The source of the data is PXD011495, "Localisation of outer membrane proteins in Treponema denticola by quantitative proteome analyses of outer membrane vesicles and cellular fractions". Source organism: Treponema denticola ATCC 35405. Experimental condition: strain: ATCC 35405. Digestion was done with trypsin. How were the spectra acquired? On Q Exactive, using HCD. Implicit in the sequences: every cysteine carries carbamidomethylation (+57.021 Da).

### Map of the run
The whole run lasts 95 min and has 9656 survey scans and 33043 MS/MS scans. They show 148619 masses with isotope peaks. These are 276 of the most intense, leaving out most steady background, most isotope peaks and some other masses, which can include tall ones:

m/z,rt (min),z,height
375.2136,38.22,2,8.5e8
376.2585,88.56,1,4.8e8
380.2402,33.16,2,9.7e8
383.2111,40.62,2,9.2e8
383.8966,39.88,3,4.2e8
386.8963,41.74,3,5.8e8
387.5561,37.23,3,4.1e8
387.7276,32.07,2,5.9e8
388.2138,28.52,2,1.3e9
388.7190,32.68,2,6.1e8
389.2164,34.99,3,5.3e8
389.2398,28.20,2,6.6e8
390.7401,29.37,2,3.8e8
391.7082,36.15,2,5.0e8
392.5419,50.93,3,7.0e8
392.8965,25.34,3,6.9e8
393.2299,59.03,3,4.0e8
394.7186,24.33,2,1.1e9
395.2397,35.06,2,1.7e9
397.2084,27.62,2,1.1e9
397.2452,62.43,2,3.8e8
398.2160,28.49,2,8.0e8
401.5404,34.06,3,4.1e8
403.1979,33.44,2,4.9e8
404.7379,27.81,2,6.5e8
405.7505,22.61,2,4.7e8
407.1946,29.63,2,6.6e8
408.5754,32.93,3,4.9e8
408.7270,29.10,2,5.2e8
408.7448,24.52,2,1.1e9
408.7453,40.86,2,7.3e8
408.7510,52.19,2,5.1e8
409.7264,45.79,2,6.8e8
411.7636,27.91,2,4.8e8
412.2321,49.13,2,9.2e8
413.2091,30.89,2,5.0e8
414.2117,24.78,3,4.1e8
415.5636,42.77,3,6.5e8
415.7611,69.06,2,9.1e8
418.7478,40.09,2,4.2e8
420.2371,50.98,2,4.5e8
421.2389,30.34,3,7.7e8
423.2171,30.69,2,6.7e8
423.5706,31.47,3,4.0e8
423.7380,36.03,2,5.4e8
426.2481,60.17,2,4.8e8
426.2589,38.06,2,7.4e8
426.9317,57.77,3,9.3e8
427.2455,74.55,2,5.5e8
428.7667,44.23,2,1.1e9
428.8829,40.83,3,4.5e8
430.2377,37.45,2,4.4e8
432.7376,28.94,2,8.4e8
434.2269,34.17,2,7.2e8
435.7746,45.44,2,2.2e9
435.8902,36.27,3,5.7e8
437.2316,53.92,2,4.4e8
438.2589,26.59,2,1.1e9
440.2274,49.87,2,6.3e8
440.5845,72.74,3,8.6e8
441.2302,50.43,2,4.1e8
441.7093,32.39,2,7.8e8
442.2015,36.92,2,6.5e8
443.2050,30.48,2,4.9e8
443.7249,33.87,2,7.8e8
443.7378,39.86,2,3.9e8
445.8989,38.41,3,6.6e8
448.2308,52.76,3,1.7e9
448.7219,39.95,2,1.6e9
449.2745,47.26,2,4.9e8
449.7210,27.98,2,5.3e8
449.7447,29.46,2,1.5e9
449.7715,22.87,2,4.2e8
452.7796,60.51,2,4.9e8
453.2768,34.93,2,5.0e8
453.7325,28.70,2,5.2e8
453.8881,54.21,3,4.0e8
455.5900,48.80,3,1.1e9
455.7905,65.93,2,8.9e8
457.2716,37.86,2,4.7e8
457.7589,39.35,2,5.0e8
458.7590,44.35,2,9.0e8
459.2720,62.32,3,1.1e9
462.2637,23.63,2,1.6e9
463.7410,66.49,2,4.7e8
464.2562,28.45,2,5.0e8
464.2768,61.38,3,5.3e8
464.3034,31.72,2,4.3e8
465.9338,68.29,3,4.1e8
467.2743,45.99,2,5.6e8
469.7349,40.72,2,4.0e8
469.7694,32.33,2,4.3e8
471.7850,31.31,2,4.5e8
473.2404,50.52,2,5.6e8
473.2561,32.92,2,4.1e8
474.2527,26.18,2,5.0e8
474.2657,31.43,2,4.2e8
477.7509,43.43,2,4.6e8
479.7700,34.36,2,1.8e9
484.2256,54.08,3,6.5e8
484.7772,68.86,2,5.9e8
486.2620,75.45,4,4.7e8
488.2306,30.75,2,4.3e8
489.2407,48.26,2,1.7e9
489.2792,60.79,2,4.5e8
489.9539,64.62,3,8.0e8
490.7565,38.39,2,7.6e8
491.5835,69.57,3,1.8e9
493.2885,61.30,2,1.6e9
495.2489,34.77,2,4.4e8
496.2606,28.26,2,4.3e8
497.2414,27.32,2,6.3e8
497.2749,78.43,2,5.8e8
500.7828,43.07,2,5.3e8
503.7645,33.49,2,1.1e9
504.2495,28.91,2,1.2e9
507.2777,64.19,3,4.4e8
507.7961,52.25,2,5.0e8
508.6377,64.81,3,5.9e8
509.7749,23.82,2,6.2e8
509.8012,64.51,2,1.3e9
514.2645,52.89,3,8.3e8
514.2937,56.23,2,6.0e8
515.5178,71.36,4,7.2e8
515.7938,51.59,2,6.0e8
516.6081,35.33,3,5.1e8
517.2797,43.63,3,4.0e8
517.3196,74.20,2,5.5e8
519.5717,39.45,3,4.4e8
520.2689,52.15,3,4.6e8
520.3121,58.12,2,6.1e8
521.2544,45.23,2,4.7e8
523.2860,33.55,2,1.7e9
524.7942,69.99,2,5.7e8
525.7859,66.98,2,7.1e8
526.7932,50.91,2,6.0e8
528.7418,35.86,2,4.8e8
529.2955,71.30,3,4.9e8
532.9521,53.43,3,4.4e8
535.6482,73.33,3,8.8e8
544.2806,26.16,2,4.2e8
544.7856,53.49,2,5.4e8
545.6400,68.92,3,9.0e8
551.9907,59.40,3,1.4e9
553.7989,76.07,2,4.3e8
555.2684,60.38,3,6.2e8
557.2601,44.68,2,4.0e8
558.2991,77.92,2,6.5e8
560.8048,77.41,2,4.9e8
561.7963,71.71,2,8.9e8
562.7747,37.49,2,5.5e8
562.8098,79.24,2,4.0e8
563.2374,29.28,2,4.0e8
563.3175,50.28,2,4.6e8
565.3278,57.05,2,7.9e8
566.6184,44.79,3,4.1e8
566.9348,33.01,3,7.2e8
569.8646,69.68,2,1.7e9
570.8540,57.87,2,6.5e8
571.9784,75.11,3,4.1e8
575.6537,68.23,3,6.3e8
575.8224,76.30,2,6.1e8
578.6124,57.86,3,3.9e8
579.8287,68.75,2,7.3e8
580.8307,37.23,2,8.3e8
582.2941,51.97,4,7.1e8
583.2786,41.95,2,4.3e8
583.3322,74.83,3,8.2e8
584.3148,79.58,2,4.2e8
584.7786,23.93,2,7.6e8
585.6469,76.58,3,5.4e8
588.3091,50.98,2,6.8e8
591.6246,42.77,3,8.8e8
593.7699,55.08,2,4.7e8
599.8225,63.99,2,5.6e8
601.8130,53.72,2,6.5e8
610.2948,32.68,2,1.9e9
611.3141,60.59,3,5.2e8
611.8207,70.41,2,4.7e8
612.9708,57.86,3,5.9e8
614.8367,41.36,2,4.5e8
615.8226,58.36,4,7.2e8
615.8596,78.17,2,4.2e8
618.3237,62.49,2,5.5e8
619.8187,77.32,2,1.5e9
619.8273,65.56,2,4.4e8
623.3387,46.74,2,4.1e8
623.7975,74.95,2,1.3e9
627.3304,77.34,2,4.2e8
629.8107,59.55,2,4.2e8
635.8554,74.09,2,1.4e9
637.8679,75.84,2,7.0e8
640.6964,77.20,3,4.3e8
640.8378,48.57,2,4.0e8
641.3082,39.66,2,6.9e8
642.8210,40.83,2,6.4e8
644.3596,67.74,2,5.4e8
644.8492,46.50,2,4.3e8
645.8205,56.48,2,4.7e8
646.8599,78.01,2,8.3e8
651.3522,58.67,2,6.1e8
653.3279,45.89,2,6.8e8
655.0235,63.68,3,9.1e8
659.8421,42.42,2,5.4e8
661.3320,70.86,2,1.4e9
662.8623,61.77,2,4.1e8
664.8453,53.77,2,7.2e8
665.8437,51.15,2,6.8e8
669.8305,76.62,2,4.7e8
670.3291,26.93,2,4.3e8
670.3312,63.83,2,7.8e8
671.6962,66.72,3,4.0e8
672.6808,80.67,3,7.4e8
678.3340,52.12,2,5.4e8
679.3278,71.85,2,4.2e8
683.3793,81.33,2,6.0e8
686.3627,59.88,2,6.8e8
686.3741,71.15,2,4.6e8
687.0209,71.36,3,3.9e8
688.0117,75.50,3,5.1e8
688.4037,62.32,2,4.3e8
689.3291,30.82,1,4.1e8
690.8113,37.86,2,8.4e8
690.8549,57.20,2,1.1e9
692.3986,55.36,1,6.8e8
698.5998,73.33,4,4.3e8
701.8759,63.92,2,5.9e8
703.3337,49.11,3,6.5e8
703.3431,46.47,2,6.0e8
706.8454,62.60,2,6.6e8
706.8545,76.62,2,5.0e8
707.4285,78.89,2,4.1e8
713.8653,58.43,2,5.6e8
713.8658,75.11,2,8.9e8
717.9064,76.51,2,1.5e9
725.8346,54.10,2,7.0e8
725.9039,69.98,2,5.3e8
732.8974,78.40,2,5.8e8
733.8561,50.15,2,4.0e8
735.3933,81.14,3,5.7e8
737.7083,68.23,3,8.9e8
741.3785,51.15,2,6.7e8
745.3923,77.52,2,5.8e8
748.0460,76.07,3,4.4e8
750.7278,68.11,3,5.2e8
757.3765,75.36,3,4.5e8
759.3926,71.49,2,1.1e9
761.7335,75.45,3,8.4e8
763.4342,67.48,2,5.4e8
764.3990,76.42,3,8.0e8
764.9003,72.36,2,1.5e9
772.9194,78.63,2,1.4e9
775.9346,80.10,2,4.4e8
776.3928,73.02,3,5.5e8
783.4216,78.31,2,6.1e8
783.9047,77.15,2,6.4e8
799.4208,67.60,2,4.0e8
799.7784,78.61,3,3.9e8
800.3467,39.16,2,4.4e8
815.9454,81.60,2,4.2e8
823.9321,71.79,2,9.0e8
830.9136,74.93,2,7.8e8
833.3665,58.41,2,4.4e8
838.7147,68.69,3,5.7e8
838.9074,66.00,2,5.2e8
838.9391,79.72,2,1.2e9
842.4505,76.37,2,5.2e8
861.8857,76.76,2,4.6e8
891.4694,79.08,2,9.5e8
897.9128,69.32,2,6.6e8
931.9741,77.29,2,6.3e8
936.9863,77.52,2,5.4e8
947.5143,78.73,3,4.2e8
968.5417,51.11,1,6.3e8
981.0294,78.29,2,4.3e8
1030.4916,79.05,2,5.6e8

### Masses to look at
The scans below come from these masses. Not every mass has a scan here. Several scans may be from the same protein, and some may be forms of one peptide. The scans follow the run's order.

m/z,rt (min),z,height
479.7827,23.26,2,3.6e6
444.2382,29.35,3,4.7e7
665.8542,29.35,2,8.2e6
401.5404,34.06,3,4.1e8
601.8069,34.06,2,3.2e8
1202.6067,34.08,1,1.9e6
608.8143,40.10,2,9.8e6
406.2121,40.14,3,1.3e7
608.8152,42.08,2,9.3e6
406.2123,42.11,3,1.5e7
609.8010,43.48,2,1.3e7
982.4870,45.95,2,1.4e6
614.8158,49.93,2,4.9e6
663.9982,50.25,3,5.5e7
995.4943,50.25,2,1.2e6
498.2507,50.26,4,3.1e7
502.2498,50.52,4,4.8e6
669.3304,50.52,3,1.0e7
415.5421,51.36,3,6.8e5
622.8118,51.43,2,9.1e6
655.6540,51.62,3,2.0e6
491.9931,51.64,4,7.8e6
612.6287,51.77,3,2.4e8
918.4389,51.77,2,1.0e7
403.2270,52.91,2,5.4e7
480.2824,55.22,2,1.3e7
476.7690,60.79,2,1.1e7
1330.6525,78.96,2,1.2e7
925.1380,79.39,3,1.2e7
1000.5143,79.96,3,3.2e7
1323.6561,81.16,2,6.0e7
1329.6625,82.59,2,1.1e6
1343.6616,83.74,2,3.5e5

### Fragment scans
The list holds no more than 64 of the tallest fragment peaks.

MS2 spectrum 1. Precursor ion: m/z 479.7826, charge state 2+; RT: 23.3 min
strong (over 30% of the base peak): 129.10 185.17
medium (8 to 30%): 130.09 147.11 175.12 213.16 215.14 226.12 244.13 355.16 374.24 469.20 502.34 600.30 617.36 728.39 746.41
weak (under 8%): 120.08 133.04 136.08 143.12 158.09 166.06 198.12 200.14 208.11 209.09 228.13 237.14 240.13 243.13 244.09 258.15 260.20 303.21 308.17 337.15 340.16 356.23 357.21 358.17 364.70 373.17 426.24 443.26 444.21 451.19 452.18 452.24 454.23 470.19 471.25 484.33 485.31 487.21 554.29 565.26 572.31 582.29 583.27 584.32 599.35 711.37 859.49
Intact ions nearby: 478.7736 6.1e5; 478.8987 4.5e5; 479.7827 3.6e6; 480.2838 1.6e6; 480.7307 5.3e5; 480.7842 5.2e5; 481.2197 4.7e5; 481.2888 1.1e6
Proposed sequence: VIEDKNLK
Probability: 0.99
Labelled peaks:
  185.17 a2
  129.10 y1-H2O
  374.24 y3
  746.41 y6
  617.36 y5
  502.34 y4
  147.11 y1
  728.39 y6-H2O
  130.09 y1-NH3
  213.16 b2
  244.13 int. DK
  355.16 int. EDK-H2O
  215.14 int. IE-CO
  859.49 y7
  357.21 y3-NH3
  260.20 y2
  200.14 int. NL-CO
  487.21 int. EDKN
  364.70 y6-H2O^2+
  243.13 int. IE
  228.13 int. NL
  358.17 int. DKN
  471.25 int. DKNL
  356.23 y3-H2O
  373.17 int. EDK
  484.33 y4-H2O
  599.35 y5-H2O
  485.31 y4-NH3

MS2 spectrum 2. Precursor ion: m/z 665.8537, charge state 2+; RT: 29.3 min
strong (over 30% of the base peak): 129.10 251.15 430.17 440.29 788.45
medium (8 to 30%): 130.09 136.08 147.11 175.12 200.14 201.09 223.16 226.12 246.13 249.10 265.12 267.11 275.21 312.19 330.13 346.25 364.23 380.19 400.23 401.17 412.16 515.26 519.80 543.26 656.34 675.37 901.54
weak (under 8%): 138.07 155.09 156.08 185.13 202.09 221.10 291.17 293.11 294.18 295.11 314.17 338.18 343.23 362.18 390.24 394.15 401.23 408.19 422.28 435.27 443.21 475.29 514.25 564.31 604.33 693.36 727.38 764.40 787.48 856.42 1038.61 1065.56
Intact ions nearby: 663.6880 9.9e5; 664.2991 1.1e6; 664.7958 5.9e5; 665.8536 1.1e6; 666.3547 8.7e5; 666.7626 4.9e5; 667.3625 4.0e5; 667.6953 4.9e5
Proposed sequence: YEHLIAEEAKK
Probability: 0.99
Labelled peaks:
  129.10 y1-H2O
  430.17 b3
  251.15 int. HL
  788.45 y7
  136.08 immonium Y
  147.11 y1
  223.16 int. HL-CO
  543.26 b4
  901.54 y8
  675.37 y6
  130.09 y1-NH3
  275.21 y2
  519.80 y9^2+
  200.14 int. AK
  412.16 b3-H2O
  267.11 int. EH
  265.12 a2
  249.10 int. EH-H2O
  330.13 int. AEE
  656.34 b5
  401.17 int. AEEA
  201.09 int. AE
  364.23 int. HLI
  515.26 a4
  346.25 y3
  380.19 int. EHL
  475.29 y4
  443.21 int. IAEE
  727.38 b6
  604.33 y5
  856.42 b7
  435.27 int. HLIA
  293.11 b2
  185.13 int. IA
  314.17 int. IAE
  362.18 int. EHL-H2O

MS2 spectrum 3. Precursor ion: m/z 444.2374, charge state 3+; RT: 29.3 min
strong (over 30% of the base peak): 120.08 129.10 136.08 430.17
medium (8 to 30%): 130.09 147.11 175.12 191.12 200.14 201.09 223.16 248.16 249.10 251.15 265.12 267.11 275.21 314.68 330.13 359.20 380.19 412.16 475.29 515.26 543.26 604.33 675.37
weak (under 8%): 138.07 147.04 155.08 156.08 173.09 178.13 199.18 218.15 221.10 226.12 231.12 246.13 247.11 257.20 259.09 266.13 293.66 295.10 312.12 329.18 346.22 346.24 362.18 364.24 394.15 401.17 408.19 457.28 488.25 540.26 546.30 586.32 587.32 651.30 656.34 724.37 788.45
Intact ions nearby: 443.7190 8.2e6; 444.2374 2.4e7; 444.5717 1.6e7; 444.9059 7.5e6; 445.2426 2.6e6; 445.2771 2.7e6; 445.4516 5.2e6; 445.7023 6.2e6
Same neutral mass as scan 2, at another charge and at about the same time. Recurring here: scan 2's b5, y1, y2, y3, y4, y5, y6 and y7.
Proposed sequence: YEHLIAEEAKK
Probability: 0.99
Labelled peaks:
  129.10 y1-H2O
  136.08 immonium Y
  430.17 b3
  147.11 y1
  543.26 b4
  130.09 y1-NH3
  675.37 y6
  275.21 y2
  475.29 y4
  380.19 int. EHL
  330.13 int. AEE
  265.12 a2
  515.26 a4
  412.16 b3-H2O
  604.33 y5
  362.18 int. EHL-H2O
  346.24 y3
  586.32 y5-H2O
  457.28 y4-H2O
  364.24 int. HLI
  329.18 y6-H2O^2+
  257.20 y2-H2O
  401.17 int. AEEA
  656.34 b5
  293.66 y5-H2O^2+
  312.12 int. AEE-H2O
  788.45 y7

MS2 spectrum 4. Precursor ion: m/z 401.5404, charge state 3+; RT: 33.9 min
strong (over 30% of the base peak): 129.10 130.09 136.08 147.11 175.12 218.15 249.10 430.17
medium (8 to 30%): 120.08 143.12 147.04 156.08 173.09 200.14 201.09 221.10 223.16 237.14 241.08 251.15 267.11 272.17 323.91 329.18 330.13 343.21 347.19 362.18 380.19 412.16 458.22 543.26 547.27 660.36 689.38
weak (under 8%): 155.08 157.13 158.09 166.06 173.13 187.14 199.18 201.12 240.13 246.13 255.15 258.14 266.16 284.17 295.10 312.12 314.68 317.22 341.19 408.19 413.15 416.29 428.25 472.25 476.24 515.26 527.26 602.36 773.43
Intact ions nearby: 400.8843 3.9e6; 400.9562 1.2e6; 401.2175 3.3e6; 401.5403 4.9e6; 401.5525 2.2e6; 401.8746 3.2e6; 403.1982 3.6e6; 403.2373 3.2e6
Relative to scan 3, this peptide measures about 128.09 Da lighter. Shared peaks include that scan's b3, b4 and y1. Moved by the same mass: scan 3's y3 to 218.15 (y2 here), y4 to 347.19 (y3 here), y5 to 476.24 (y4 here), y6 to 547.27 (y5 here), y7 to 660.36 (y6 here).
Proposed sequence: YEHLIAEEAK
Probability: 0.99
Labelled peaks:
  129.10 y1-H2O
  136.08 immonium Y
  430.17 b3
  147.11 y1
  218.15 y2
  130.09 y1-NH3
  547.27 y5
  329.18 y3-H2O
  330.13 int. AEE
  380.19 int. EHL
  412.16 b3-H2O
  543.26 b4
  362.18 int. EHL-H2O
  660.36 y6
  458.22 y4-H2O
  347.19 y3
  200.14 y2-H2O
  476.24 y4
  201.12 y2-NH3
  312.12 int. AEE-H2O
  773.43 y7
  515.26 a4

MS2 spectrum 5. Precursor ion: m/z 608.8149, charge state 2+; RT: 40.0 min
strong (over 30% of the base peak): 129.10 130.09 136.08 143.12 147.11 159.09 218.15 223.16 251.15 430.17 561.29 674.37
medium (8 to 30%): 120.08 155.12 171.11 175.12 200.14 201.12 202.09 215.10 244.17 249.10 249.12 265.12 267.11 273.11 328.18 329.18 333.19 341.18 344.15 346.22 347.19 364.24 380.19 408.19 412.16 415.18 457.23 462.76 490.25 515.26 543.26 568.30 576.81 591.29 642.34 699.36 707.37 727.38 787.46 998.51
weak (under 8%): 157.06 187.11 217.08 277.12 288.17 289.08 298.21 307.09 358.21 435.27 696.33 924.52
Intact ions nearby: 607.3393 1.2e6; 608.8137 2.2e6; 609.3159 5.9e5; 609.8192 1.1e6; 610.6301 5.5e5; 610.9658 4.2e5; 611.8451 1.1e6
Compared with scan 4, the neutral mass is about 14.02 Da heavier. The peaks in common include scan 4's b3, b4, y1, y2 and y3. Shifted by that mass: scan 4's y4 to 490.25, y5 to 561.29, y6 to 674.37, y7 to 787.46.
Proposed sequence: YEHLIAE[+14.0157]EAK
Probability: 0.90
Labelled peaks:
  129.10 y1-H2O
  136.08 immonium Y
  147.11 y1
  430.17 b3
  130.09 y1-NH3
  218.15 y2
  251.15 int. HL
  674.37 y6
  223.16 int. HL-CO
  561.29 y5
  543.26 b4
  787.46 y7
  267.11 int. EH
  329.18 y3-H2O
  215.10 int. AE[+14.0157]
  249.10 int. EH-H2O
  265.12 a2
  412.16 b3-H2O
  344.15 int. AE[+14.0157]E
  380.19 int. EHL
  462.76 y8^2+
  364.24 int. HLI
  490.25 y4
  515.26 a4
  347.19 y3
  200.14 y2-H2O
  328.18 int. IAE[+14.0157]
  415.18 int. AE[+14.0157]EA
  727.38 b6
  457.23 int. IAE[+14.0157]E
  201.12 y2-NH3
  273.11 int. E[+14.0157]E
  187.11 int. AE[+14.0157]-CO
  924.52 y8
  298.21 int. LIA
  435.27 int. HLIA

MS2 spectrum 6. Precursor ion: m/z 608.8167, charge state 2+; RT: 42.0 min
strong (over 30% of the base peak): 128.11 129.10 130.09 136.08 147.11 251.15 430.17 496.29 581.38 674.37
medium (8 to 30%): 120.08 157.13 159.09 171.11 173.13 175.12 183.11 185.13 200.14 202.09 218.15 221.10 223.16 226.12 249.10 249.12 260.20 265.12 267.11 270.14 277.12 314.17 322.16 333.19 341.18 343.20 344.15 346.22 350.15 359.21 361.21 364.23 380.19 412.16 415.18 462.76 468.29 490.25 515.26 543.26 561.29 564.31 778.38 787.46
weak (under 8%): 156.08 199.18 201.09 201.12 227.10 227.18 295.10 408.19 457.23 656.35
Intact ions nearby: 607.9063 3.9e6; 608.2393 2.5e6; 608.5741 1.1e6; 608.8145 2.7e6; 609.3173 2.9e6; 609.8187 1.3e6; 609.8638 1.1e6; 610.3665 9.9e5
Same precursor as scan 5, but 2 min later. A modification may sit on another residue here, which would move the fragments between the two sites. The peaks in common include scan 5's b4, y1, y2, y4, y5, y6, y7 and y8^2+.
Proposed sequence: YEHLIAEE[+14.0157]AK
Probability: 0.85
Labelled peaks:
  129.10 y1-H2O
  136.08 immonium Y
  430.17 b3
  147.11 y1
  130.09 y1-NH3
  674.37 y6
  218.15 y2
  787.46 y7
  561.29 y5
  344.15 int. AEE[+14.0157]
  265.12 a2
  543.26 b4
  343.20 y3-H2O
  200.14 y2-H2O
  412.16 b3-H2O
  314.17 int. IAE
  490.25 y4
  380.19 int. EHL
  462.76 y8^2+
  515.26 a4
  364.23 int. HLI
  415.18 int. AEE[+14.0157]A
  201.12 y2-NH3
  656.35 b5
  457.23 int. IAEE[+14.0157]

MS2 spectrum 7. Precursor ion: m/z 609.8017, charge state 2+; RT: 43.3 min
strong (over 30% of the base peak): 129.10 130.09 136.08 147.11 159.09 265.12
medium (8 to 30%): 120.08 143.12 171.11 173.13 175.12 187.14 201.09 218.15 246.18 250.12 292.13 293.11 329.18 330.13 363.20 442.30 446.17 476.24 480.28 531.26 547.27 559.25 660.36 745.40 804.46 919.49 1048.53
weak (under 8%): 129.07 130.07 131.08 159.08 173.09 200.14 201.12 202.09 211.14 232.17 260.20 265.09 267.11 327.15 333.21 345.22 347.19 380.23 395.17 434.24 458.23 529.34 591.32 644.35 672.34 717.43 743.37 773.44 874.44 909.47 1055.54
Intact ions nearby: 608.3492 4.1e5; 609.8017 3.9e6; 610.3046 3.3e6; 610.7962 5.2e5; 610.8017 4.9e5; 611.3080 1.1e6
Relative to scan 4, this peptide measures about 15.99 Da heavier. The peaks in common include that scan's y1, y2, y3, y4, y5, y6 and y7. Shifted by that mass: that scan's b3 to 446.17, b4 to 559.25.
Proposed sequence: YEH[+15.9949]LIAEEAK
Probability: 0.90
Labelled peaks:
  136.08 immonium Y
  129.10 y1-H2O
  147.11 y1
  130.09 y1-NH3
  265.12 a2
  218.15 y2
  547.27 y5
  446.17 b3
  559.25 b4
  293.11 b2
  329.18 y3-H2O
  201.09 int. AE
  531.26 a4
  330.13 int. AEE
  660.36 y6
  476.24 y4
  347.19 y3
  201.12 y2-NH3
  200.14 y2-H2O
  773.44 y7
  909.47 y8-NH3
  173.09 int. AE-CO
  1055.54 y9
  458.23 y4-H2O
  672.34 b5
  743.37 b6
  380.23 int. H[+15.9949]LI

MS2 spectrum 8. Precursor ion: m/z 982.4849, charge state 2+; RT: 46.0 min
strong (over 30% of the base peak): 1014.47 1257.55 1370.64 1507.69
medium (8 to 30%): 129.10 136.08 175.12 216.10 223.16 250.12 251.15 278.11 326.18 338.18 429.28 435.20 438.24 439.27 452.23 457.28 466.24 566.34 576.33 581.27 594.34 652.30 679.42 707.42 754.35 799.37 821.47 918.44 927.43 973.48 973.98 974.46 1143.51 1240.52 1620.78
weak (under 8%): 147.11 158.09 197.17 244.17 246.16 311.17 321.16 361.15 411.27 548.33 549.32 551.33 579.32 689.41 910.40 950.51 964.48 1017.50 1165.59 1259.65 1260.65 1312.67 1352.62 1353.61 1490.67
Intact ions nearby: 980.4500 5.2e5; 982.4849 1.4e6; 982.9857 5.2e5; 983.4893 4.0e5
Proposed sequence: KGGTLHLNESQFAENYR
Probability: 0.99
Labelled peaks:
  1257.55 y10
  1370.64 y11
  1507.69 y12
  1014.47 y8
  452.23 y3
  594.34 b6
  1143.51 y9
  251.15 int. LH
  175.12 y1
  566.34 a6
  973.98 prec-NH3^2+
  429.28 a5
  707.42 b7
  754.35 y12^2+
  278.11 int. NY
  439.27 b5-H2O
  799.37 y6
  250.12 int. NY-CO
  652.30 y5
  136.08 immonium Y
  679.42 a7
  1240.52 y10-NH3
  457.28 b5
  223.16 int. LH-CO
  326.18 b4-H2O
  973.48 prec-H2O^2+
  927.43 y7
  581.27 y4
  576.33 b6-H2O
  918.44 y16^2+
  1620.78 y13
  338.18 y2
  216.10 int. SQ
  435.20 y3-NH3
  821.47 b8
  1490.67 y12-NH3
  950.51 b9
  1353.61 y11-NH3
  321.16 y2-NH3
  689.41 b7-H2O
  158.09 y1-NH3
  1312.67 b12
  1352.62 y11-H2O
  1165.59 b11
  910.40 y7-NH3

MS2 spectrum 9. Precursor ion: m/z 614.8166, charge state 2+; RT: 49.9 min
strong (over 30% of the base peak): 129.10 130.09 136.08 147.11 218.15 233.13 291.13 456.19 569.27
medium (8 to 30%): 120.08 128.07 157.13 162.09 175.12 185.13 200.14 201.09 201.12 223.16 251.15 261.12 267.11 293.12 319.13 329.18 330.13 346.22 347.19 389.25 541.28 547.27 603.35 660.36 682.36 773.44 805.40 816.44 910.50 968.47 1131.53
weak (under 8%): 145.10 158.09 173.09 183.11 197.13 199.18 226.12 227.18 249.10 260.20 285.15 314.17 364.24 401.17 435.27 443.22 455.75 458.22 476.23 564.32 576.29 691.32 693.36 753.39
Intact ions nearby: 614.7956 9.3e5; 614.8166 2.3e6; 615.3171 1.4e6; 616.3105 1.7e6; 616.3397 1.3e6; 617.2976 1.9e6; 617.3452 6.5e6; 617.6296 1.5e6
Compared with scan 4, the neutral mass is about 26.02 Da heavier. The peaks in common include scan 4's y1, y2, y3, y4, y5, y6 and y7. Moved by the same mass: that scan's b3 to 456.19, b4 to 569.27.
Proposed sequence: [+26.0157]-YEHLIAEEAK
Probability: 0.90
Labelled peaks:
  129.10 y1-H2O
  136.08 immonium Y
  456.19 b3
  147.11 y1
  291.13 a2
  218.15 y2
  130.09 y1-NH3
  569.27 b4
  251.15 int. HL
  660.36 y6
  162.09 a1
  547.27 y5
  223.16 int. HL-CO
  201.09 int. AE
  773.44 y7
  330.13 int. AEE
  329.18 y3-H2O
  682.36 b5
  319.13 b2
  267.11 int. EH
  910.50 y8
  185.13 int. IA
  200.14 y2-H2O
  157.13 int. IA-CO
  201.12 y2-NH3
  541.28 a4
  347.19 y3
  753.39 b6
  173.09 int. AE-CO
  364.24 int. HLI
  401.17 int. AEEA
  476.23 y4
  455.75 y8^2+
  314.17 int. IAE
  435.27 int. HLIA
  443.22 int. IAEE
  249.10 int. EH-H2O
  458.22 y4-H2O
  227.18 int. LI
  199.18 int. LI-CO

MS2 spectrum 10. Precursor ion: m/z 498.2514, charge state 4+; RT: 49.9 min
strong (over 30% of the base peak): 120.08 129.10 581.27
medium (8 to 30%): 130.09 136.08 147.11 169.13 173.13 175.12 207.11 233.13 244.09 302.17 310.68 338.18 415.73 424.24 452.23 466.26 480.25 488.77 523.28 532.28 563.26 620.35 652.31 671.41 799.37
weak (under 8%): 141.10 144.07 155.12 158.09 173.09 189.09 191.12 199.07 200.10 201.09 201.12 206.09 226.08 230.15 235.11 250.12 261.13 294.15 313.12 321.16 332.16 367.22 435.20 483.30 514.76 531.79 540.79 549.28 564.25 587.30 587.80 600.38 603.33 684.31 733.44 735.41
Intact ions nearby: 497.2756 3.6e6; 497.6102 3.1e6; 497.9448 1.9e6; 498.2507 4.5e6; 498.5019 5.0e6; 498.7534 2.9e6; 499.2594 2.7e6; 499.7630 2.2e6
Relative to scan 8, the neutral mass is about 26.02 Da heavier. Recurring here: scan 8's y1, y2, y3, y4, y5 and y6. Shifted by that mass: scan 8's b5 to 483.30, b6 to 620.35, b7 to 733.44.
Proposed sequence: [+26.0157]-KGGTLHLNESQFAENYR
Probability: 0.80
Labelled peaks:
  120.08 immonium F
  581.27 y4
  652.31 y5
  452.23 y3
  136.08 immonium Y
  175.12 y1
  488.77 b9^2+
  424.24 b8^2+
  480.25 b9-NH3^2+
  310.68 b6^2+
  620.35 b6
  523.28 b10-H2O^2+
  799.37 y6
  532.28 b10^2+
  302.17 b6-NH3^2+
  415.73 b8-NH3^2+
  338.18 y2
  563.26 y4-H2O
  466.26 b5-NH3
  244.09 int. NE
  733.44 b7
  158.09 y1-NH3
  483.30 b5
  155.12 b1
  321.16 y2-NH3
  587.80 b11-NH3^2+
  201.09 int. AE
  367.22 b7^2+
  435.20 y3-NH3
  564.25 y4-NH3
  226.08 int. NE-H2O
  173.09 int. AE-CO
  603.33 b6-NH3
  587.30 b11-H2O^2+

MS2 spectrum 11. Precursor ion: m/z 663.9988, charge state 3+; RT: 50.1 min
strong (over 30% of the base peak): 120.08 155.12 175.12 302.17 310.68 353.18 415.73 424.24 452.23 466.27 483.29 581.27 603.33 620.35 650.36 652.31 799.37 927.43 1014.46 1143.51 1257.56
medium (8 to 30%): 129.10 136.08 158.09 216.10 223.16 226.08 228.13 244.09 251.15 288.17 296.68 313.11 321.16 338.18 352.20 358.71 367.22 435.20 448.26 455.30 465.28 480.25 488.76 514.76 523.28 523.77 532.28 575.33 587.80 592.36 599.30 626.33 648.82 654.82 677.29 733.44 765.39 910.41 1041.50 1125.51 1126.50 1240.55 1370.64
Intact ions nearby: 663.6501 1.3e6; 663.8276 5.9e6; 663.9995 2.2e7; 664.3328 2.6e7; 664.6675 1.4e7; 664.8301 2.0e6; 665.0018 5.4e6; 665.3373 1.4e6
Against scan 8, this peptide measures about 26.02 Da heavier. Recurring here: that scan's y4, y5, y6, y7, y8, y9, y10 and y11. Moved by the same mass: scan 8's b5 to 483.29, b6 to 620.35, b7 to 733.44.
Proposed sequence: [+26.0157]-KGGTLHLNESQFAENYR
Probability: 0.90
Labelled peaks:
  799.37 y6
  466.27 b5-NH3
  652.31 y5
  302.17 b6-NH3^2+
  483.29 b5
  310.68 b6^2+
  1014.46 y8
  175.12 y1
  120.08 immonium F
  1257.56 y10
  620.35 b6
  452.23 y3
  155.12 b1
  424.24 b8^2+
  927.43 y7
  581.27 y4
  415.73 b8-NH3^2+
  353.18 b4-NH3
  1143.51 y9
  603.33 b6-NH3
  910.41 y7-NH3
  216.10 int. SQ
  244.09 int. NE
  136.08 immonium Y
  465.28 b5-H2O
  480.25 b9-NH3^2+
  1370.64 y11
  523.28 b10-H2O^2+
  338.18 y2
  435.20 y3-NH3
  158.09 y1-NH3
  455.30 a5
  523.77 b10-NH3^2+
  488.76 b9^2+
  367.22 b7^2+
  592.36 a6
  532.28 b10^2+
  1125.51 y9-H2O
  251.15 b3-H2O
  228.13 int. LN
  226.08 int. NE-H2O
  352.20 b4-H2O
  321.16 y2-NH3
  358.71 b7-NH3^2+
  587.80 b11-NH3^2+
  733.44 b7

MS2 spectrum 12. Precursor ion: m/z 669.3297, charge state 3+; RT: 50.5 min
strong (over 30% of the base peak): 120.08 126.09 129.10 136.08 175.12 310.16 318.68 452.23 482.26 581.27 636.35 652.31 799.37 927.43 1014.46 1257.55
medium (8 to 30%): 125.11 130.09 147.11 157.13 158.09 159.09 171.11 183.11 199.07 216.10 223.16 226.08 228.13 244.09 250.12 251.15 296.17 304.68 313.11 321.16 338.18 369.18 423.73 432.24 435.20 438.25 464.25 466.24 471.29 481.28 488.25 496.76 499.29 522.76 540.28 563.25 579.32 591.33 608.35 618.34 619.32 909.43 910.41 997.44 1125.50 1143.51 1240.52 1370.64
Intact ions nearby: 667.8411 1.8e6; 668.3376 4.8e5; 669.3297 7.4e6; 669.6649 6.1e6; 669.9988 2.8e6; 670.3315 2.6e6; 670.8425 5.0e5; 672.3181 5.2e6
Against scan 8, the neutral mass is about 42.01 Da heavier. Shared peaks include scan 8's y4, y5, y6, y7, y8, y9, y10 and y11. Moved by the same mass: scan 8's b5 to 499.29, b6 to 636.35.
Proposed sequence: [+42.0106]-KGGTLHLNESQFAENYR
Probability: 0.90
Labelled peaks:
  799.37 y6
  652.31 y5
  120.08 immonium F
  1257.55 y10
  1014.46 y8
  482.26 b5-NH3
  310.16 b6-NH3^2+
  581.27 y4
  452.23 y3
  175.12 y1
  636.35 b6
  927.43 y7
  318.68 b6^2+
  136.08 immonium Y
  499.29 b5
  1143.51 y9
  910.41 y7-NH3
  171.11 b1
  216.10 int. SQ
  423.73 b8-NH3^2+
  251.15 int. LH
  369.18 b4-NH3
  1370.64 y11
  244.09 int. NE
  619.32 b6-NH3
  432.24 b8^2+
  488.25 b9-NH3^2+
  435.20 y3-NH3
  338.18 y2
  618.34 b6-H2O
  1240.52 y10-NH3
  228.13 b2
  481.28 b5-H2O
  496.76 b9^2+
  540.28 b10^2+
  223.16 int. LH-CO
  1125.50 y9-H2O
  321.16 y2-NH3
  158.09 y1-NH3
  909.43 y7-H2O
  226.08 int. NE-H2O
  563.25 y4-H2O
  997.44 y8-NH3
  471.29 a5
  608.35 a6

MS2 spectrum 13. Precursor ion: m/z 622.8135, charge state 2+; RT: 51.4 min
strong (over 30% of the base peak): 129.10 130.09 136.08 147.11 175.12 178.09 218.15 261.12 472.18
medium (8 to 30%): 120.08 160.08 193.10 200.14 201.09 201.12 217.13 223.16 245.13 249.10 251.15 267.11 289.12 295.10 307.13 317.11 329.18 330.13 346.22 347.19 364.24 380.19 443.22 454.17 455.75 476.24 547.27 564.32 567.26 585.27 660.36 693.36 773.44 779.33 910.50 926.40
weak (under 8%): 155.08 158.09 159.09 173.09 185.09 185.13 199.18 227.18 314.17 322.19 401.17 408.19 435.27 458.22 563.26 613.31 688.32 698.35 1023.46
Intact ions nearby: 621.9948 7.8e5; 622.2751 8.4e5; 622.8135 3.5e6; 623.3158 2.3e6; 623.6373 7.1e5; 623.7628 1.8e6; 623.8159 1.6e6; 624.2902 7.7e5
Relative to scan 4, this peptide measures about 42.01 Da heavier. Recurring here: scan 4's y1, y2, y3, y4, y5, y6 and y7. Shifted by that mass: that scan's b3 to 472.18, b4 to 585.27.
Proposed sequence: [+42.0106]-YEHLIAEEAK
Probability: 0.85
Labelled peaks:
  129.10 y1-H2O
  178.09 a1
  136.08 immonium Y
  147.11 y1
  218.15 y2
  472.18 b3
  130.09 y1-NH3
  251.15 int. HL
  660.36 y6
  454.17 b3-H2O
  547.27 y5
  773.44 y7
  267.11 int. EH
  223.16 int. HL-CO
  585.27 b4
  329.18 y3-H2O
  201.09 int. AE
  910.50 y8
  317.11 b2-H2O
  307.13 a2
  330.13 int. AEE
  201.12 y2-NH3
  567.26 b4-H2O
  249.10 int. EH-H2O
  200.14 y2-H2O
  455.75 y8^2+
  380.19 int. EHL
  347.19 y3
  476.24 y4
  364.24 int. HLI
  443.22 int. IAEE
  698.35 b5
  227.18 int. LI
  401.17 int. AEEA
  185.13 int. IA
  435.27 int. HLIA
  199.18 int. LI-CO
  458.22 y4-H2O
  173.09 int. AE-CO
  314.17 int. IAE

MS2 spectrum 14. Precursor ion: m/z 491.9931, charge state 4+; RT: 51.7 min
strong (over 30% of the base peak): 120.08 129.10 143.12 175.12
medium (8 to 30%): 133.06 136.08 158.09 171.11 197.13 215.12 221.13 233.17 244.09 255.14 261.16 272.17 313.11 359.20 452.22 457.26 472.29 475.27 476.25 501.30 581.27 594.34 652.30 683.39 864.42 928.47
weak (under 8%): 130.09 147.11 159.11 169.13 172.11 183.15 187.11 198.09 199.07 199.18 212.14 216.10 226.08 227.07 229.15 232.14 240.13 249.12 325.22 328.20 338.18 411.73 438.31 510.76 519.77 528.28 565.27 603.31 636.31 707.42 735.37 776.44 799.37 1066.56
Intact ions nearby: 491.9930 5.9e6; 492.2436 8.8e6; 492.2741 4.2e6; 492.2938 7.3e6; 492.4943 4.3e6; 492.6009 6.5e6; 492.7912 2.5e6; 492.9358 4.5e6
Against scan 8, the neutral mass is about 0.99 Da heavier. Shared peaks include scan 8's b6, b7, y1, y2, y3, y4, y5 and y6.
Proposed sequence: KGGTLHLN[+0.9840]ESQFAENYR
Probability: 0.98
Labelled peaks:
  120.08 immonium F
  175.12 y1
  136.08 immonium Y
  581.27 y4
  652.30 y5
  158.09 y1-NH3
  452.22 y3
  594.34 b6
  476.25 b9^2+
  216.10 int. GGT
  411.73 b8^2+
  799.37 y6
  707.42 b7
  338.18 y2
  519.77 b10^2+
  510.76 b10-H2O^2+
  198.09 int. GGT-H2O

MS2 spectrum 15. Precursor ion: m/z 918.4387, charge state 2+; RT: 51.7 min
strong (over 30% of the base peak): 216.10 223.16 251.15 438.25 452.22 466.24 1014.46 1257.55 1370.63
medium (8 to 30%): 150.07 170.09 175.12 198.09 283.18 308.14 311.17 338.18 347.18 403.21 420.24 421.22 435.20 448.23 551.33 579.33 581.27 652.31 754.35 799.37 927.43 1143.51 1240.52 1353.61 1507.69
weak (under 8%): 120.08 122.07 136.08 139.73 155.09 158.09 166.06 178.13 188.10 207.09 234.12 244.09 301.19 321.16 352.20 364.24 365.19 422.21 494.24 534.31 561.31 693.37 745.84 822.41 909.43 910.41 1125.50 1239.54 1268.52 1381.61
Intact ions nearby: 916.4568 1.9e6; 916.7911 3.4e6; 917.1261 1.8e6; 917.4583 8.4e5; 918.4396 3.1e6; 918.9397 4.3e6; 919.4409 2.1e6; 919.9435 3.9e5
Relative to scan 8, this peptide measures about 128.09 Da lighter. Shared peaks include that scan's y6, y7, y8, y9, y10, y11, y12 and y12^2+. Moved by the same mass: that scan's b6 to 466.24 (b5 here), b7 to 579.33 (b6 here), b8 to 693.37 (b7 here), b9 to 822.41 (b8 here).
Proposed sequence: GGTLHLNESQFAENYR
Probability: 0.99
Labelled peaks:
  1257.55 y10
  1370.63 y11
  466.24 b5
  438.25 a5
  251.15 int. LH
  1014.46 y8
  223.16 int. LH-CO
  216.10 b3
  452.22 y3
  175.12 y1
  1143.51 y9
  1507.69 y12
  579.33 b6
  551.33 a6
  1240.52 y10-NH3
  799.37 y6
  652.31 y5
  754.35 y12^2+
  448.23 b5-H2O
  198.09 b3-H2O
  927.43 y7
  581.27 y4
  338.18 y2
  435.20 y3-NH3
  311.17 b4-H2O
  1353.61 y11-NH3
  910.41 y7-NH3
  321.16 y2-NH3
  1125.50 y9-H2O
  745.84 y12-NH3^2+
  561.31 b6-H2O
  136.08 immonium Y
  158.09 y1-NH3
  188.10 a3
  693.37 b7
  244.09 int. NE
  822.41 b8
  365.19 int. HLN
  352.20 int. TLH
  120.08 immonium F
  364.24 int. LHL
  1239.54 y10-H2O
  494.24 int. HLNE

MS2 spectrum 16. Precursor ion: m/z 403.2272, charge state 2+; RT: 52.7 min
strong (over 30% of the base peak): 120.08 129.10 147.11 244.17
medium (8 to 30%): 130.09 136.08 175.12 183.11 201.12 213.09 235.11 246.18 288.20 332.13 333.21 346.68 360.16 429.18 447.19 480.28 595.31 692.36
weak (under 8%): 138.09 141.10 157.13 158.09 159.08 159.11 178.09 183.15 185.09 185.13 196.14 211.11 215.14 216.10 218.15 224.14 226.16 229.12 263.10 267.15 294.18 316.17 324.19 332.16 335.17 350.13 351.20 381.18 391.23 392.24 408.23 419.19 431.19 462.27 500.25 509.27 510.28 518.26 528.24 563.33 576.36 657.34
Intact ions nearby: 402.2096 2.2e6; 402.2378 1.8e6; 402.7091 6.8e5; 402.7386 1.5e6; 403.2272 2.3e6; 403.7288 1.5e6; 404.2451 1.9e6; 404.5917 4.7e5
Proposed sequence: LPDFSVK
Probability: 0.95
Labelled peaks:
  120.08 immonium F
  147.11 y1
  129.10 y1-H2O
  213.09 int. PD
  130.09 y1-NH3
  595.31 y5
  480.28 y4
  692.36 y6
  346.68 y6^2+
  332.13 int. DFS-H2O
  333.21 y3
  360.16 int. PDF
  447.19 int. PDFS
  246.18 y2
  235.11 int. FS
  350.13 int. DFS
  185.09 int. PD-CO
  462.27 y4-H2O
  263.10 int. DF
  183.15 a2

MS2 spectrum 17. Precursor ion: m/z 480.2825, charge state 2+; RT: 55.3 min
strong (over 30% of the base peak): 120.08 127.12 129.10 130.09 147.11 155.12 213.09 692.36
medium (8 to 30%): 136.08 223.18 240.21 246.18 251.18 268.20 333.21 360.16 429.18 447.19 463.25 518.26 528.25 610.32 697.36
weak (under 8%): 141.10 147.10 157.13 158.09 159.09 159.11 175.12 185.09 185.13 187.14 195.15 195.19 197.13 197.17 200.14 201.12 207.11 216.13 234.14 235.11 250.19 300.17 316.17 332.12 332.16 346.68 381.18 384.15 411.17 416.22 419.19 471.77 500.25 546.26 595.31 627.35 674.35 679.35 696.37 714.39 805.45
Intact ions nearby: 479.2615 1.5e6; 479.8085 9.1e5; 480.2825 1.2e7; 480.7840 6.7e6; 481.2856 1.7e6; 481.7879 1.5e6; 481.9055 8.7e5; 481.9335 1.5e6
Compared with scan 16, the neutral mass is about 154.11 Da heavier. The peaks in common include scan 16's y1, y2, y3, y5, y6 and y6^2+.
Proposed sequence: [+26.0157]-KLPDFSVK
Probability: 0.90
Labelled peaks:
  155.12 b1
  147.11 y1
  129.10 y1-H2O
  127.12 a1
  213.09 int. PD
  130.09 y1-NH3
  692.36 y6
  120.08 immonium F
  360.16 int. PDF
  447.19 int. PDFS
  268.20 b2
  333.21 y3
  246.18 y2
  240.21 a2
  251.18 b2-NH3
  697.36 b6-NH3
  463.25 b4-NH3
  610.32 b5-NH3
  235.11 int. FS
  595.31 y5
  185.09 int. PD-CO
  250.19 b2-H2O
  714.39 b6
  627.35 b5
  674.35 y6-H2O
  471.77 prec-NH3^2+
  696.37 b6-H2O
  207.11 int. FS-CO
  805.45 y7
  546.26 int. PDFSV
  346.68 y6^2+

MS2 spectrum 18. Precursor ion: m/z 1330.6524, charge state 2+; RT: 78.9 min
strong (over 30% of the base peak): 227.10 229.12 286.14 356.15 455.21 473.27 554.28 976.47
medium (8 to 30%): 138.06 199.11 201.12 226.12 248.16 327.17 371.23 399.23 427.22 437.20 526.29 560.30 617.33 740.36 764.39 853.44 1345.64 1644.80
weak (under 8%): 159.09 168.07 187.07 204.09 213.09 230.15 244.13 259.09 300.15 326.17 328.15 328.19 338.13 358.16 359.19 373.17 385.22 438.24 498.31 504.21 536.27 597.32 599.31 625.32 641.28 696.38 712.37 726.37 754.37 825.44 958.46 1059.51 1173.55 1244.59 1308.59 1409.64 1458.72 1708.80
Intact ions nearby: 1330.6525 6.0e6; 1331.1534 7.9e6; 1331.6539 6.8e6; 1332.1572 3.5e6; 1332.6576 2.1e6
Proposed sequence: VEGLPEEVVWLTANM[+15.9949]PDFGSPQTK
Probability: 0.99
Labelled peaks:
  356.15 int. PEE
  455.21 int. PEEV
  473.27 y4
  286.14 b3
  976.47 y9
  229.12 b2
  554.28 int. PEEVV
  764.39 y7
  617.33 y6
  371.23 a4
  248.16 y2
  560.30 y5
  201.12 a2
  327.17 int. PQT
  1345.64 y13-CH4SO
  853.44 b8
  399.23 b4
  1644.80 y15-CH4SO
  1244.59 y12-CH4SO
  754.37 b7
  1173.55 y11-CH4SO
  1059.51 y10-CH4SO
  1458.72 y14-CH4SO
  825.44 a8
  1409.64 y13
  625.32 b6
  726.37 a7
  504.21 int. PDFGS
  159.09 immonium W
  358.16 int. EEV
  958.46 y9-H2O
  328.19 int. EVV
  230.15 y2-H2O
  599.31 y6-H2O
  1708.80 y15
  359.19 y3-NH3
  498.31 int. VVWL
  597.32 a6
  1308.59 y12
  338.13 int. PEE-H2O

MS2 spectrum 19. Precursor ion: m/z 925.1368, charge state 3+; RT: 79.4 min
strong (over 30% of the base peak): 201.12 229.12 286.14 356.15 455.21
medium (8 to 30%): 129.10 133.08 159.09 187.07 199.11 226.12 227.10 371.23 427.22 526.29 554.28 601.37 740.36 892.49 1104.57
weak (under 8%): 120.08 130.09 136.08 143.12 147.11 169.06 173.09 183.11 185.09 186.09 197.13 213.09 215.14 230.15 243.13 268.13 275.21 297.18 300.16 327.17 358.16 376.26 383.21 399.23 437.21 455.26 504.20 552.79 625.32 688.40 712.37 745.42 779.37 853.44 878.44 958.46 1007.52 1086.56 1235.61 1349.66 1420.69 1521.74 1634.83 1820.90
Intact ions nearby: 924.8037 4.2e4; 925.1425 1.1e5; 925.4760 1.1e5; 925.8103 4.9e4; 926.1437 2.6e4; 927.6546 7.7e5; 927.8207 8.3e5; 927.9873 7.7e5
Proposed sequence: VEGLPEEVVWLTANMPDFGSPQTKK with an M+1 precursor
Probability: 0.99
Labelled peaks:
  286.14 b3
  229.12 b2
  356.15 int. PEE
  201.12 a2
  455.21 int. PEEV
  227.10 int. PE
  601.37 y5
  1104.57 y10
  371.23 a4
  554.28 int. PEEVV
  892.49 y8
  159.09 immonium W
  199.11 int. PE-CO
  129.10 y1-H2O
  187.07 int. EG
  226.12 int. PQ
  740.36 int. PEEVVW
  1521.74 y14
  745.42 y7
  120.08 immonium F
  327.17 int. PQT
  376.26 y3
  213.09 int. PD
  455.26 int. PQTK
  230.15 int. TK
  1420.69 y13
  688.40 y6
  1349.66 y12
  1820.90 y16
  552.79 y10^2+
  147.11 y1
  399.23 b4
  1235.61 y11
  1634.83 y15
  1007.52 y9
  268.13 b3-H2O
  358.16 int. EEV
  169.06 int. EG-H2O
  197.13 int. LT-H2O
  1086.56 y10-H2O
  300.16 int. EGL
  186.09 int. AN
  275.21 y2
  215.14 int. LT
  173.09 int. TA
  185.09 int. SP
  625.32 b6
  130.09 y1-NH3

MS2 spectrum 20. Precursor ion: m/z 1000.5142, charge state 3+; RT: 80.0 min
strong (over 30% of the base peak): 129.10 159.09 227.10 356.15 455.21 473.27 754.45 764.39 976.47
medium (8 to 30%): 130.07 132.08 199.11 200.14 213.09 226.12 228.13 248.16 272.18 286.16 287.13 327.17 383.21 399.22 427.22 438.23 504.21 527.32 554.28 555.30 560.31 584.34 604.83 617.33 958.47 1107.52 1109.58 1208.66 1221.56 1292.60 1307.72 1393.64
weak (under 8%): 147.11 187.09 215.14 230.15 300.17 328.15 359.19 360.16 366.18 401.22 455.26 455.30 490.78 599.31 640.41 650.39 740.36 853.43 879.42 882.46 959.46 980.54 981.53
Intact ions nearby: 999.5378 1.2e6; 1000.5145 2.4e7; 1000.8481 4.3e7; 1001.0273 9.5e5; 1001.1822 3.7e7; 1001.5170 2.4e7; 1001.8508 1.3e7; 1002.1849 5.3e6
Compared with scan 18, this peptide measures about 339.23 Da heavier. Recurring here: scan 18's y2, y4, y5, y6, y7 and y9.
Proposed sequence: NLKVEGLPEEVVWLTANMPDFGSPQTK
Probability: 0.99
Labelled peaks:
  473.27 y4
  159.09 immonium W
  976.47 y9
  356.15 int. PEE
  754.45 b7
  129.10 y1-H2O
  764.39 y7
  227.10 int. PE
  226.12 int. PQ
  555.30 b10^2+
  1109.58 b10
  617.33 y6
  248.16 y2
  1307.72 b12
  200.14 a2
  560.31 y5
  327.17 int. PQT
  1208.66 b11
  1221.56 y11
  554.28 int. PEEVV
  1393.64 y13
  1107.52 y10
  213.09 int. PD
  272.18 int. WL-CO
  958.47 y9-H2O
  228.13 b2
  604.83 b11^2+
  504.21 int. PDFGS
  584.34 b5
  287.13 int. TAN
  1292.60 y12
  383.21 int. WLT-H2O
  399.22 int. VEGL
  199.11 int. PE-CO
  980.54 b9
  740.36 int. PEEVVW
  455.30 b4
  879.42 y8
  455.26 y4-H2O
  300.17 int. WL
  360.16 int. PDF
  359.19 y3-NH3
  401.22 int. WLT
  959.46 y9-NH3
  230.15 y2-H2O
  147.11 y1
  599.31 y6-H2O
  490.78 b9^2+
  215.14 int. LT

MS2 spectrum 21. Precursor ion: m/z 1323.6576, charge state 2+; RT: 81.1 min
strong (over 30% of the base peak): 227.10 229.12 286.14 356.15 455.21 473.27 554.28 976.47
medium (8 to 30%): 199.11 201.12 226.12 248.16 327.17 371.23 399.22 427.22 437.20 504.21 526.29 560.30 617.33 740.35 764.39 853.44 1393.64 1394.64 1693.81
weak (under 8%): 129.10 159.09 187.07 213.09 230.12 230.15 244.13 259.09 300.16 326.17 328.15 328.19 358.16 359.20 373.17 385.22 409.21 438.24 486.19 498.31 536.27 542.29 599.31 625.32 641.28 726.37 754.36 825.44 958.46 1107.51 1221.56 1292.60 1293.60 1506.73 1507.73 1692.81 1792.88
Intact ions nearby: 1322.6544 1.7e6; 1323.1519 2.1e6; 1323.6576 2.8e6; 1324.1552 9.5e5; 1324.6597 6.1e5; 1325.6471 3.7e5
Proposed sequence: VEGLPEEVVWLTANMPDFGSPQTK with an M+2 precursor
Probability: 0.99
Labelled peaks:
  356.15 int. PEE
  473.27 y4
  455.21 int. PEEV
  286.14 b3
  227.10 int. PE
  976.47 y9
  554.28 int. PEEVV
  229.12 b2
  764.39 y7
  226.12 int. PQ
  617.33 y6
  371.23 a4
  248.16 y2
  560.30 y5
  199.11 int. PE-CO
  327.17 int. PQT
  201.12 a2
  1394.64 y13 iso1
  1693.81 y15 iso1
  1393.64 y13
  399.22 b4
  853.44 b8
  504.21 int. PDFGS
  1107.51 y10
  1507.73 y14 iso1
  754.36 b7
  1293.60 y12 iso1
  1221.56 y11
  159.09 immonium W
  625.32 b6
  358.16 int. EEV
  958.46 y9-H2O
  1292.60 y12
  825.44 a8
  1506.73 y14
  726.37 a7
  213.09 int. PD
  230.15 y2-H2O
  1692.81 y15
  187.07 int. EG
  129.10 y1-H2O
  259.09 int. EE
  300.16 int. EGL
  599.31 y6-H2O
  359.20 y3-NH3
  498.31 int. VVWL
  542.29 y5-H2O
  385.22 int. VVW
  328.19 int. EVV

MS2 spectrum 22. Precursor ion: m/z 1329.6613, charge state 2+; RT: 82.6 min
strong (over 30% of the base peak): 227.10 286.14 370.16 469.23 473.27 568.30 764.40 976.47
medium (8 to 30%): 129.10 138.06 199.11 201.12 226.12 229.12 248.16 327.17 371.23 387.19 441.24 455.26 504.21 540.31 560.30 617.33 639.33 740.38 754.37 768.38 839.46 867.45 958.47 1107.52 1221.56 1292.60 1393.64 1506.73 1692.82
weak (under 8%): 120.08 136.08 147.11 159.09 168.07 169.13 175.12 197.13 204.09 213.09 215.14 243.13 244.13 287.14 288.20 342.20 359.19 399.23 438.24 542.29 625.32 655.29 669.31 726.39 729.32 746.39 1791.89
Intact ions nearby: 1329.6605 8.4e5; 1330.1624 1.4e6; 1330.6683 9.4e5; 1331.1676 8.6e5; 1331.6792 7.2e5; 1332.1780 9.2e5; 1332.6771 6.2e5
Proposed sequence: VEGLPEE[+14.0157]VVWLTANMPDFGSPQTK
Probability: 0.45
Competing matches: VEGLPE[+14.0157]EVVWLTANMPDFGSPQTK (prob. 0.40)
Same sequence; the site is what is uncertain.
Labelled peaks for the first candidate:
  370.16 int. PEE[+14.0157]
  473.27 y4
  976.47 y9
  469.23 int. PEE[+14.0157]V
  227.10 int. PE
  286.14 b3
  764.40 y7
  568.30 int. PEE[+14.0157]VV
  229.12 b2
  617.33 y6
  1393.64 y13
  226.12 int. PQ
  1107.52 y10
  1692.82 y15
  560.30 y5
  1506.73 y14
  867.45 b8
  958.47 y9-H2O
  1221.56 y11
  1292.60 y12
  371.23 a4
  129.10 y1-H2O
  248.16 y2
  768.38 b7
  327.17 int. PQT
  455.26 y4-H2O
  201.12 a2
  504.21 int. PDFGS
  199.11 int. PE-CO
  740.38 a7
  839.46 a8
  243.13 int. E[+14.0157]V
  120.08 immonium F
  1791.89 y16
  215.14 int. LT
  197.13 int. LT-H2O
  542.29 y5-H2O
  399.23 b4
  159.09 immonium W
  342.20 int. E[+14.0157]VV
  625.32 b6
  147.11 y1
  359.19 y3-NH3
  213.09 int. PD

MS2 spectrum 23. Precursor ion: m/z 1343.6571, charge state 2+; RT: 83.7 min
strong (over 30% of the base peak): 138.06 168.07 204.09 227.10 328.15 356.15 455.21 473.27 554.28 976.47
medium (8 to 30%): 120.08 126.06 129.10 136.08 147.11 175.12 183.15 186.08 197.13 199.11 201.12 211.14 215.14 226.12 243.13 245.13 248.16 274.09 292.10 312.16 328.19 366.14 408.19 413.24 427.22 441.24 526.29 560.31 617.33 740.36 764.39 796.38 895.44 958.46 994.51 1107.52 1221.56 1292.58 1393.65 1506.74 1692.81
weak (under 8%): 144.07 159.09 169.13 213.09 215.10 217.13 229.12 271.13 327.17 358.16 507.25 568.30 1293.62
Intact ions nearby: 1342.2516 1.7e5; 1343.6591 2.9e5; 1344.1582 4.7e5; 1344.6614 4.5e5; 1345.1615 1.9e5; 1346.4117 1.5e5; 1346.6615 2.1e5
Compared with scan 18, this peptide measures about 26.01 Da heavier. Recurring here: that scan's y2, y4, y5, y6, y7 and y9.
Proposed sequence: [+42.0106]-VEGLPEEVVWLTANMPDFGSPQTK
Probability: 0.90
Labelled peaks:
  356.15 int. PEE
  455.21 int. PEEV
  328.15 b3
  473.27 y4
  976.47 y9
  554.28 int. PEEVV
  764.39 y7
  129.10 y1-H2O
  120.08 immonium F
  1393.65 y13
  441.24 b4
  895.44 b8
  617.33 y6
  147.11 y1
  1221.56 y11
  796.38 b7
  1292.58 y12
  328.19 int. EVV
  560.31 y5
  248.16 y2
  994.51 b9
  740.36 int. PEEVVW
  1506.74 y14
  413.24 a4
  1692.81 y15
  958.46 y9-H2O
  1107.52 y10
  243.13 a2
  358.16 int. EEV
  271.13 b2
  327.17 int. PQT
  159.09 immonium W

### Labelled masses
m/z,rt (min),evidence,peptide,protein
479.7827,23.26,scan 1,VIEDKNLK,"Oligopeptide/dipeptide ABC transporter, periplasmic peptide-binding protein, putative (Q73P15)"
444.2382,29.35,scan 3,YEHLIAEEAKK,"Oligopeptide/dipeptide ABC transporter, periplasmic peptide-binding protein, putative (Q73P15)"
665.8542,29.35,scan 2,YEHLIAEEAKK,"Oligopeptide/dipeptide ABC transporter, periplasmic peptide-binding protein, putative (Q73P15)"
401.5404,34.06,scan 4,YEHLIAEEAK,"Oligopeptide/dipeptide ABC transporter, periplasmic peptide-binding protein, putative (Q73P15)"
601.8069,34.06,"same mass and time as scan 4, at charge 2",YEHLIAEEAK,"Oligopeptide/dipeptide ABC transporter, periplasmic peptide-binding protein, putative (Q73P15)"
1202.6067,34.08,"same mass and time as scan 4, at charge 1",YEHLIAEEAK,"Oligopeptide/dipeptide ABC transporter, periplasmic peptide-binding protein, putative (Q73P15)"
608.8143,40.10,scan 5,YEHLIAE[+14.0157]EAK,"Oligopeptide/dipeptide ABC transporter, periplasmic peptide-binding protein, putative (Q73P15)"
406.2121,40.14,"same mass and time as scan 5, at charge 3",YEHLIAE[+14.0157]EAK,"Oligopeptide/dipeptide ABC transporter, periplasmic peptide-binding protein, putative (Q73P15)"
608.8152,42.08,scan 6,YEHLIAEE[+14.0157]AK,"Oligopeptide/dipeptide ABC transporter, periplasmic peptide-binding protein, putative (Q73P15)"
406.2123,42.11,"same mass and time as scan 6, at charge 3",YEHLIAEE[+14.0157]AK,"Oligopeptide/dipeptide ABC transporter, periplasmic peptide-binding protein, putative (Q73P15)"
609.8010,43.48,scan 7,YEH[+15.9949]LIAEEAK,"Oligopeptide/dipeptide ABC transporter, periplasmic peptide-binding protein, putative (Q73P15)"
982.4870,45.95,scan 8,KGGTLHLNESQFAENYR,"Oligopeptide/dipeptide ABC transporter, periplasmic peptide-binding protein, putative (Q73P15)"
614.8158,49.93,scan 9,[+26.0157]-YEHLIAEEAK,"Oligopeptide/dipeptide ABC transporter, periplasmic peptide-binding protein, putative (Q73P15)"
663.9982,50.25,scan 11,[+26.0157]-KGGTLHLNESQFAENYR,"Oligopeptide/dipeptide ABC transporter, periplasmic peptide-binding protein, putative (Q73P15)"
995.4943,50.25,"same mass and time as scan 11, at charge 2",[+26.0157]-KGGTLHLNESQFAENYR,"Oligopeptide/dipeptide ABC transporter, periplasmic peptide-binding protein, putative (Q73P15)"
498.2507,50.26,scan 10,[+26.0157]-KGGTLHLNESQFAENYR (uncertain),"Oligopeptide/dipeptide ABC transporter, periplasmic peptide-binding protein, putative (Q73P15), if the peptide is right"
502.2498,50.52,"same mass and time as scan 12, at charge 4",[+42.0106]-KGGTLHLNESQFAENYR,"Oligopeptide/dipeptide ABC transporter, periplasmic peptide-binding protein, putative (Q73P15)"
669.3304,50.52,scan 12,[+42.0106]-KGGTLHLNESQFAENYR,"Oligopeptide/dipeptide ABC transporter, periplasmic peptide-binding protein, putative (Q73P15)"
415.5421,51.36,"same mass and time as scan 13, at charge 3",[+42.0106]-YEHLIAEEAK,"Oligopeptide/dipeptide ABC transporter, periplasmic peptide-binding protein, putative (Q73P15)"
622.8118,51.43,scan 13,[+42.0106]-YEHLIAEEAK,"Oligopeptide/dipeptide ABC transporter, periplasmic peptide-binding protein, putative (Q73P15)"
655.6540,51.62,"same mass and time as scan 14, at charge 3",KGGTLHLN[+0.9840]ESQFAENYR,"Oligopeptide/dipeptide ABC transporter, periplasmic peptide-binding protein, putative (Q73P15)"
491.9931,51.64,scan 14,KGGTLHLN[+0.9840]ESQFAENYR,"Oligopeptide/dipeptide ABC transporter, periplasmic peptide-binding protein, putative (Q73P15)"
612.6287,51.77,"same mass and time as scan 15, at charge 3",GGTLHLNESQFAENYR,"Oligopeptide/dipeptide ABC transporter, periplasmic peptide-binding protein, putative (Q73P15)"
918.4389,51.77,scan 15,GGTLHLNESQFAENYR,"Oligopeptide/dipeptide ABC transporter, periplasmic peptide-binding protein, putative (Q73P15)"
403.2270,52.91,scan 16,LPDFSVK,"Oligopeptide/dipeptide ABC transporter, periplasmic peptide-binding protein, putative (Q73P15)"
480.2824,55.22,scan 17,[+26.0157]-KLPDFSVK,"Oligopeptide/dipeptide ABC transporter, periplasmic peptide-binding protein, putative (Q73P15)"
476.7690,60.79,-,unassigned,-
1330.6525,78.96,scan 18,VEGLPEEVVWLTANM[+15.9949]PDFGSPQTK,"Oligopeptide/dipeptide ABC transporter, periplasmic peptide-binding protein, putative (Q73P15)"
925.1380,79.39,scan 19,VEGLPEEVVWLTANMPDFGSPQTKK with an M+1 precursor,"Oligopeptide/dipeptide ABC transporter, periplasmic peptide-binding protein, putative (Q73P15)"
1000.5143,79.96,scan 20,NLKVEGLPEEVVWLTANMPDFGSPQTK,"Oligopeptide/dipeptide ABC transporter, periplasmic peptide-binding protein, putative (Q73P15)"
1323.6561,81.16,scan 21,VEGLPEEVVWLTANMPDFGSPQTK with an M+2 precursor,"Oligopeptide/dipeptide ABC transporter, periplasmic peptide-binding protein, putative (Q73P15)"
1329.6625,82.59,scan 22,VEGLPEE[+14.0157]VVWLTANMPDFGSPQTK (site uncertain),"Oligopeptide/dipeptide ABC transporter, periplasmic peptide-binding protein, putative (Q73P15)"
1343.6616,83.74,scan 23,[+42.0106]-VEGLPEEVVWLTANMPDFGSPQTK,"Oligopeptide/dipeptide ABC transporter, periplasmic peptide-binding protein, putative (Q73P15)"

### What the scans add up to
- Scans 1, 2, 3, 4, 5, 6, 7, 8, 9, 11, 12, 13, 14, 15, 16, 17, 18, 19, 20, 21, 22 and 23: 10 peptides of Oligopeptide/dipeptide ABC transporter, periplasmic peptide-binding protein, putative (TDE_0985, Q73P15). These scans cover residues 36-102 of its 645 residues. Scan 10 may belong here too.